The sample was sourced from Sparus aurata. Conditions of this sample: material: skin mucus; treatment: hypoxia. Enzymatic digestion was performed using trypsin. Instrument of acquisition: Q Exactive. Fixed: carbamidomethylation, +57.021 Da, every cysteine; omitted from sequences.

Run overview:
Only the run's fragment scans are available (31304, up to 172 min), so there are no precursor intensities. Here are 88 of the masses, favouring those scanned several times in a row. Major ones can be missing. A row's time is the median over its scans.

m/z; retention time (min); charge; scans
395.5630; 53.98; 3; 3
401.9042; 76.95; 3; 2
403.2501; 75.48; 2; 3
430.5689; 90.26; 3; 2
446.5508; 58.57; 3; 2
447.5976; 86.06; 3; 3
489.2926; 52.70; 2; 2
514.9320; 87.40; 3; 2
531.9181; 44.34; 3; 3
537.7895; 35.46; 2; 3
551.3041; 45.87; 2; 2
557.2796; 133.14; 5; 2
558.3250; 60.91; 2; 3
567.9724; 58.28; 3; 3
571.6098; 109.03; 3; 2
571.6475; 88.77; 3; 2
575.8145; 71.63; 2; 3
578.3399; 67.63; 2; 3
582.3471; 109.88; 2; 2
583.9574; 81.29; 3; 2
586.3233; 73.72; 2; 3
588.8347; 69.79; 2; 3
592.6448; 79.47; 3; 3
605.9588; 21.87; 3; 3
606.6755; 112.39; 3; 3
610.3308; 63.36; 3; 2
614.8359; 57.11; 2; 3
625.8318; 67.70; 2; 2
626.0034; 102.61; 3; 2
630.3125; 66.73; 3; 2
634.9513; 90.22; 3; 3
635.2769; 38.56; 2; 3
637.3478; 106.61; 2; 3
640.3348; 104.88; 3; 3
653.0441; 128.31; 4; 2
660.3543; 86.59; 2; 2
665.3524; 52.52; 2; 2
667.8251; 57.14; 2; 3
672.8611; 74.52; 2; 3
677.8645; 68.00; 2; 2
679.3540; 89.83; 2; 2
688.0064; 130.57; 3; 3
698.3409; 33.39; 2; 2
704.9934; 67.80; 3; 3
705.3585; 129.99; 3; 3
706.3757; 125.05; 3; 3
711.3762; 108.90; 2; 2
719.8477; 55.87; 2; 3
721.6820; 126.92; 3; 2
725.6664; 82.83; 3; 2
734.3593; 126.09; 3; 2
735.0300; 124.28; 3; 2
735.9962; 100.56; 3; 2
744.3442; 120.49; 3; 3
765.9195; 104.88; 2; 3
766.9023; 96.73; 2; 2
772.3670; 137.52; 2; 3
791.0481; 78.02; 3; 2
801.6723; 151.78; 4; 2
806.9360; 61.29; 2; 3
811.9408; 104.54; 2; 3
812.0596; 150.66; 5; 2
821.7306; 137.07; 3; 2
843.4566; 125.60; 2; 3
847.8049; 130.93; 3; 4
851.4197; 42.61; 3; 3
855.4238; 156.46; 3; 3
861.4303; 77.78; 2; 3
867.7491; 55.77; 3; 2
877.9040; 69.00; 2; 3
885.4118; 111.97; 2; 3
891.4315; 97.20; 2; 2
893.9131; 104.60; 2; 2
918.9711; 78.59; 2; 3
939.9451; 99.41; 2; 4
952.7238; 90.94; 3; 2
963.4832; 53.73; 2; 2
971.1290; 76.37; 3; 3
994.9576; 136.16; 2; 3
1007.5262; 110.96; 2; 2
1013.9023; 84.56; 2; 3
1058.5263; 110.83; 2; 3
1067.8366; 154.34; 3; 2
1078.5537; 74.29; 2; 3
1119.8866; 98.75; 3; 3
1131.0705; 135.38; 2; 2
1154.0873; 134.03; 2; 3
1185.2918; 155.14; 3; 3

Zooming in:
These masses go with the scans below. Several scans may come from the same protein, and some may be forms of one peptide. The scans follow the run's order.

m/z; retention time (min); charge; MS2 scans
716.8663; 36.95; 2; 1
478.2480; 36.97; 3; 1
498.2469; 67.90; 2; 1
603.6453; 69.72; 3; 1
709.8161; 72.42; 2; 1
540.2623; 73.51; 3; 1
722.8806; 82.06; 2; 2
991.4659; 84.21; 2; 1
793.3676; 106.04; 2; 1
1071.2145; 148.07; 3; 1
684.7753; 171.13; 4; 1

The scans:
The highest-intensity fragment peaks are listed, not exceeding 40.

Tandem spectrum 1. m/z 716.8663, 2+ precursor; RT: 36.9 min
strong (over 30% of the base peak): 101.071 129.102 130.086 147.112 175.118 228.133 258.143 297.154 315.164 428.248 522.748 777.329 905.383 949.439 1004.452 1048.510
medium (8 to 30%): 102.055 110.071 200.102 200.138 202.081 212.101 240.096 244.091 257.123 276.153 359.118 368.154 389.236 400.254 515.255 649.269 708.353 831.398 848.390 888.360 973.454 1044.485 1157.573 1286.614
Candidates:
* RKDDELSEALEK (good, 90%)
Source protein: Tumor susceptibility 101a (tsg101a, A0A671Y0A4)
Peak labels:
147.112 y(1)+
276.153 y(2)+
389.236 y(3)+
515.255 b(4)+
973.454 b(8)+
1044.485 b(9)+
522.748 b(9)++
1157.573 b(10)+
1286.614 b(11)+
129.102 y(1)-H2O+
130.086 y(1)-NH3+
258.143 y(2)-H2O+
708.353 p-NH3++
102.055 imm(E)

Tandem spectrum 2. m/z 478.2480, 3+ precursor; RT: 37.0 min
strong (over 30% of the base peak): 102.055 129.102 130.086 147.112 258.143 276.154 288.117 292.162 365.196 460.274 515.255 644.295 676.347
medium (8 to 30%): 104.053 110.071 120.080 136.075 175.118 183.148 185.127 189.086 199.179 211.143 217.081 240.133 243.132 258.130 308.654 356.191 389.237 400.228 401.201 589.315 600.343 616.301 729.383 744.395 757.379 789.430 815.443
The same neutral mass as scan 1, in a different charge state and at about the same time. The peaks in common include scan 1's b(4)+, y(1)+, y(2)+ and y(3)+.
Candidates:
* RKDDELSEALEK (firm, 99%)
Source protein: Tumor susceptibility 101a (tsg101a, A0A671Y0A4)
Peak labels:
147.112 y(1)+
276.154 y(2)+
389.237 y(3)+
460.274 y(4)+
589.315 y(5)+
676.347 y(6)+
789.430 y(7)+
400.228 b(3)+
515.255 b(4)+
258.130 b(4)++
644.295 b(5)+
757.379 b(6)+
129.102 y(1)-H2O+
130.086 y(1)-NH3+
258.143 y(2)-H2O+
616.301 a(5)+
729.383 a(6)+
185.127 internal AL
189.086 internal SE-CO
217.081 internal SE
243.132 internal EL
288.117 internal SEA
401.201 internal LSEA
102.055 imm(E)

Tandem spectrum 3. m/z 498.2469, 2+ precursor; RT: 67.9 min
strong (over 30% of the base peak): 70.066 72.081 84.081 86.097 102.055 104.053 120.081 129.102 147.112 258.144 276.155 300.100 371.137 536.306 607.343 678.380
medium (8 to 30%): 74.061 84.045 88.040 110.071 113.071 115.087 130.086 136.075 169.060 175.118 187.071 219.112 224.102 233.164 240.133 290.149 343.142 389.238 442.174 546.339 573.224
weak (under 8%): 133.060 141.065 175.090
Candidates:
* EGMAAFIEK (firm, 99%)
Source protein: Enoyl CoA hydratase domain containing 2 (ECHDC2, A0A671VB09)
Peak labels:
147.112 y(1)+
276.155 y(2)+
389.238 y(3)+
536.306 y(4)+
607.343 y(5)+
678.380 y(6)+
187.071 b(2)+
129.102 y(1)-H2O+
130.086 y(1)-NH3+
258.144 y(2)-H2O+
169.060 b(2)-H2O+
300.100 b(3)-H2O+
371.137 b(4)-H2O+
442.174 b(5)-H2O+
102.055 a(1)+
219.112 internal AF
290.149 internal AAF
84.045 imm(E-H2O)
84.081 imm(K-NH3)
86.097 imm(L/I)
104.053 imm(M)
120.081 imm(F)

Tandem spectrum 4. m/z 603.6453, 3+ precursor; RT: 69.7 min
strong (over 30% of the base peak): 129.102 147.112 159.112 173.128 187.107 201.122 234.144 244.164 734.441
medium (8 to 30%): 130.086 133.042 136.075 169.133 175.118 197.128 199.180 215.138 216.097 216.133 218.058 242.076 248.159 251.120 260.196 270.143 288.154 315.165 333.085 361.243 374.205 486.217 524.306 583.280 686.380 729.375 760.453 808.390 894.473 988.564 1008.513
Candidates:
* SVTVANQTNCPLYITK (firm, 99%)
Source protein: Dihydropyrimidinase like 2b (DPYSL2, A0A671Z2J7)
Peak labels:
147.112 y(1)+
248.159 y(2)+
361.243 y(3)+
524.306 y(4)+
734.441 y(6)+
894.473 y(7)+
1008.513 y(8)+
187.107 b(2)+
288.154 b(3)+
129.102 y(1)-H2O+
130.086 y(1)-NH3+
270.143 b(3)-H2O+
159.112 a(2)+
173.128 internal VT-CO
197.128 internal IT-H2O
201.122 internal VT
215.138 internal IT
216.097 internal TN
374.205 internal PLY
133.042 imm(C(cam))
136.075 imm(Y)

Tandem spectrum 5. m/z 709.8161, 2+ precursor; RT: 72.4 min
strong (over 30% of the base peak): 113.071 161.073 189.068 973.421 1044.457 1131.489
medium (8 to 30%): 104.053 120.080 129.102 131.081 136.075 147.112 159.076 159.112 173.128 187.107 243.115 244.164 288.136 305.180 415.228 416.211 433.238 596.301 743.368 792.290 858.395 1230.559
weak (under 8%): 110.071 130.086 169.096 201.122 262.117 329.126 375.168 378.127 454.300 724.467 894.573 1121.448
Candidates:
* GMVSADDFYQGTK (firm, 99%)
Source protein: Dihydropyrimidinase like 2b (DPYSL2, A0A671Z2J7)
Peak labels:
147.112 y(1)+
305.180 y(3)+
433.238 y(4)+
596.301 y(5)+
743.368 y(6)+
858.395 y(7)+
973.421 y(8)+
1044.457 y(9)+
1131.489 y(10)+
1230.559 y(11)+
189.068 b(2)+
288.136 b(3)+
375.168 b(4)+
129.102 y(1)-H2O+
130.086 y(1)-NH3+
415.228 y(4)-H2O+
416.211 y(4)-NH3+
161.073 a(2)+
131.081 internal SA-CO
159.076 internal SA
159.112 internal VS-CO
169.096 internal VS-H2O
187.107 internal VS
378.127 internal DDF
104.053 imm(M)
120.080 imm(F)
136.075 imm(Y)
Looks chimeric with: RGSDECSIESIAVAAKPIPK (3+), giving y(2)+ 244.164, y(4)+ 454.300, y(7)+ 724.467, b(7)+ 792.290, y(9)+ 894.573, b(10)+ 1121.448

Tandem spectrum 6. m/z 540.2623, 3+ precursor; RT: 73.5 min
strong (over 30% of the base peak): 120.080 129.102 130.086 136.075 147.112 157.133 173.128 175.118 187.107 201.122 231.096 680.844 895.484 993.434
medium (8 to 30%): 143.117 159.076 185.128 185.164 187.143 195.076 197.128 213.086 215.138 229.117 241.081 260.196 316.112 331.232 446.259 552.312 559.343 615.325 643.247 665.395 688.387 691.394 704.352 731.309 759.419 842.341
Candidates:
* EEMDRAQAELDALK (firm, 99%)
Source protein: Tumor susceptibility 101a (tsg101a, A0A671Y0A4)
Peak labels:
147.112 y(1)+
260.196 y(2)+
331.232 y(3)+
446.259 y(4)+
559.343 y(5)+
688.387 y(6)+
759.419 y(7)+
615.325 y(11)++
680.844 y(12)++
129.102 y(1)-H2O+
130.086 y(1)-NH3+
241.081 b(2)-H2O+
643.247 b(5)-H2O+
842.341 b(7)-H2O+
231.096 a(2)+

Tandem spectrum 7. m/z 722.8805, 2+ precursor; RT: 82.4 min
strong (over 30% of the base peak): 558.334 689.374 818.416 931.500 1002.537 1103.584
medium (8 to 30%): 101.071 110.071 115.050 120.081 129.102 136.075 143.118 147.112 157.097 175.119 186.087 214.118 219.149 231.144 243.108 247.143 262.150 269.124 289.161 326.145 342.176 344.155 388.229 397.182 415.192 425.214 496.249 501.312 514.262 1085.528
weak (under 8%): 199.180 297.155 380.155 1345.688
Candidates:
* VGGQTALEMGLVNR (firm, 99%)
Source protein: Enoyl CoA hydratase domain containing 2 (ECHDC2, A0A671VB09)
Peak labels:
175.119 y(1)+
289.161 y(2)+
388.229 y(3)+
501.312 y(4)+
558.334 y(5)+
689.374 y(6)+
818.416 y(7)+
931.500 y(8)+
1002.537 y(9)+
1103.584 y(10)+
1345.688 y(13)+
157.097 b(2)+
214.118 b(3)+
342.176 b(4)+
514.262 b(6)+
425.214 b(5)-H2O+
496.249 b(6)-H2O+
129.102 a(2)+
115.050 internal GG
186.087 internal GQ
243.108 internal GGQ
344.155 internal GGQT
101.071 imm(Q)

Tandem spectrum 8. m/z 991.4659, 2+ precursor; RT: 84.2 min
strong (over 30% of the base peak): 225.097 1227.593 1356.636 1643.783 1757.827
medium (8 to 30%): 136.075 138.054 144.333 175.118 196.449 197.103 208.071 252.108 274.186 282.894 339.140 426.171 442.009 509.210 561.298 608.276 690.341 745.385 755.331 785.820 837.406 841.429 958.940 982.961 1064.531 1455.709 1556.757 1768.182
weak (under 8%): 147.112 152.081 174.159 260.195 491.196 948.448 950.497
Candidates:
* SHNSTVEYNIFEGTEVR (firm, 99%)
Source protein: Dihydropyrimidinase like 2b (DPYSL2, A0A671Z2J7)
Peak labels:
175.118 y(1)+
274.186 y(2)+
561.298 y(5)+
690.341 y(6)+
837.406 y(7)+
950.497 y(8)+
1064.531 y(9)+
1227.593 y(10)+
1356.636 y(11)+
1455.709 y(12)+
1556.757 y(13)+
1643.783 y(14)+
1757.827 y(15)+
225.097 b(2)+
339.140 b(3)+
426.171 b(4)+
755.331 b(7)+
509.210 b(5)-H2O+
608.276 b(6)-H2O+
197.103 a(2)+
252.108 internal HN
136.075 imm(Y)

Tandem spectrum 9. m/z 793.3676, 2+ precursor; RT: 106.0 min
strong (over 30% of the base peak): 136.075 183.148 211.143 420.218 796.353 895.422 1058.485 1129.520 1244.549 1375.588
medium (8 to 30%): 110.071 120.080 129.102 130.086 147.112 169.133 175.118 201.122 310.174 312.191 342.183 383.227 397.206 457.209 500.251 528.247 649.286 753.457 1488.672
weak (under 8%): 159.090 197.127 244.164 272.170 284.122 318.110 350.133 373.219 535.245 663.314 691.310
Candidates:
* PLMDAYVFNDGSTR (firm, 99%)
Source protein: Tumor susceptibility 101a (tsg101a, A0A671Y0A4)
Peak labels:
175.118 y(1)+
420.218 y(4)+
535.245 y(5)+
649.286 y(6)+
796.353 y(7)+
895.422 y(8)+
1058.485 y(9)+
1129.520 y(10)+
1244.549 y(11)+
1375.588 y(12)+
1488.672 y(13)+
211.143 b(2)+
342.183 b(3)+
457.209 b(4)+
528.247 b(5)+
691.310 b(6)+
183.148 a(2)+
500.251 a(5)+
663.314 a(6)+
318.110 internal MDA
350.133 internal DAY
120.080 imm(F)
136.075 imm(Y)

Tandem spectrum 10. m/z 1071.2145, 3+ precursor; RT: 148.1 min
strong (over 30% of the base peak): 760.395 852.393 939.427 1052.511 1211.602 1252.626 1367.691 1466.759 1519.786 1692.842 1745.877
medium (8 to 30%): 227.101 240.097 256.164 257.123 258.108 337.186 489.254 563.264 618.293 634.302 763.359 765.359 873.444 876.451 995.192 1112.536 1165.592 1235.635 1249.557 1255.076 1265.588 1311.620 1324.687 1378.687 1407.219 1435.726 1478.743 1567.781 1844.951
Candidates:
* AALSGGTTMIIDHVVPEPGISLISSFEQWR (good, 90%)
Source protein: Dihydropyrimidinase like 2b (DPYSL2, A0A671Z2J7)
Peak labels:
489.254 y(3)+
618.293 y(4)+
765.359 y(5)+
852.393 y(6)+
939.427 y(7)+
1052.511 y(8)+
1165.592 y(9)+
1252.626 y(10)+
1519.786 y(13)+
760.395 y(13)++
1745.877 y(15)+
873.444 y(15)++
1844.951 y(16)+
1478.743 y(27)++
256.164 b(3)+
1367.691 b(14)+
1466.759 b(15)+
1692.842 b(17)+
227.101 internal PE
240.097 internal EQ-H2O
258.108 internal EQ

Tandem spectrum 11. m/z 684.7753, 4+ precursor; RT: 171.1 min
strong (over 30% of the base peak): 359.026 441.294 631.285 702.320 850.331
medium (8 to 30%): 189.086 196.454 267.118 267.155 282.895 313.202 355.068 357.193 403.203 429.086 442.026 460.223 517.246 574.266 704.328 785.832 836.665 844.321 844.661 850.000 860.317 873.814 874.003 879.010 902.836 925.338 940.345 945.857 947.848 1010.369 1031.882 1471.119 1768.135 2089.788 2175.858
Candidates: unidentified

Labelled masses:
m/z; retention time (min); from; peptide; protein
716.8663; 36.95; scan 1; RKDDELSEALEK; tsg101a
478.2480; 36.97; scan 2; RKDDELSEALEK; tsg101a
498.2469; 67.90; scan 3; EGMAAFIEK; ECHDC2
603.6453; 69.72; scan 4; SVTVANQTNCPLYITK; DPYSL2
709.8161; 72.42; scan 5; GMVSADDFYQGTK; DPYSL2
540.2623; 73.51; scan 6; EEMDRAQAELDALK; tsg101a
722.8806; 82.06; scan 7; VGGQTALEMGLVNR; ECHDC2
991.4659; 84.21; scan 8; SHNSTVEYNIFEGTEVR; DPYSL2
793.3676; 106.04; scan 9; PLMDAYVFNDGSTR; tsg101a
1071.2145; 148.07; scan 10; AALSGGTTMIIDHVVPEPGISLISSFEQWR; DPYSL2
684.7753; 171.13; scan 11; not assigned; -

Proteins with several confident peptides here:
- Scans 1, 2, 6 and 9: 3 peptides of Tumor susceptibility 101a (tsg101a, A0A671Y0A4). These scans cover residues 38-51, 244-257 and 293-304 of its 390 residues.
- Scans 3 and 7: 2 peptides of Enoyl CoA hydratase domain containing 2 (ECHDC2, A0A671VB09). These scans cover residues 237-250 and 317-325 of its 333 residues.
- Scans 4, 5, 8 and 10: 4 peptides of Dihydropyrimidinase like 2b (DPYSL2, A0A671Z2J7). These scans cover residues 167-209, 324-339 and 509-525 of its 658 residues.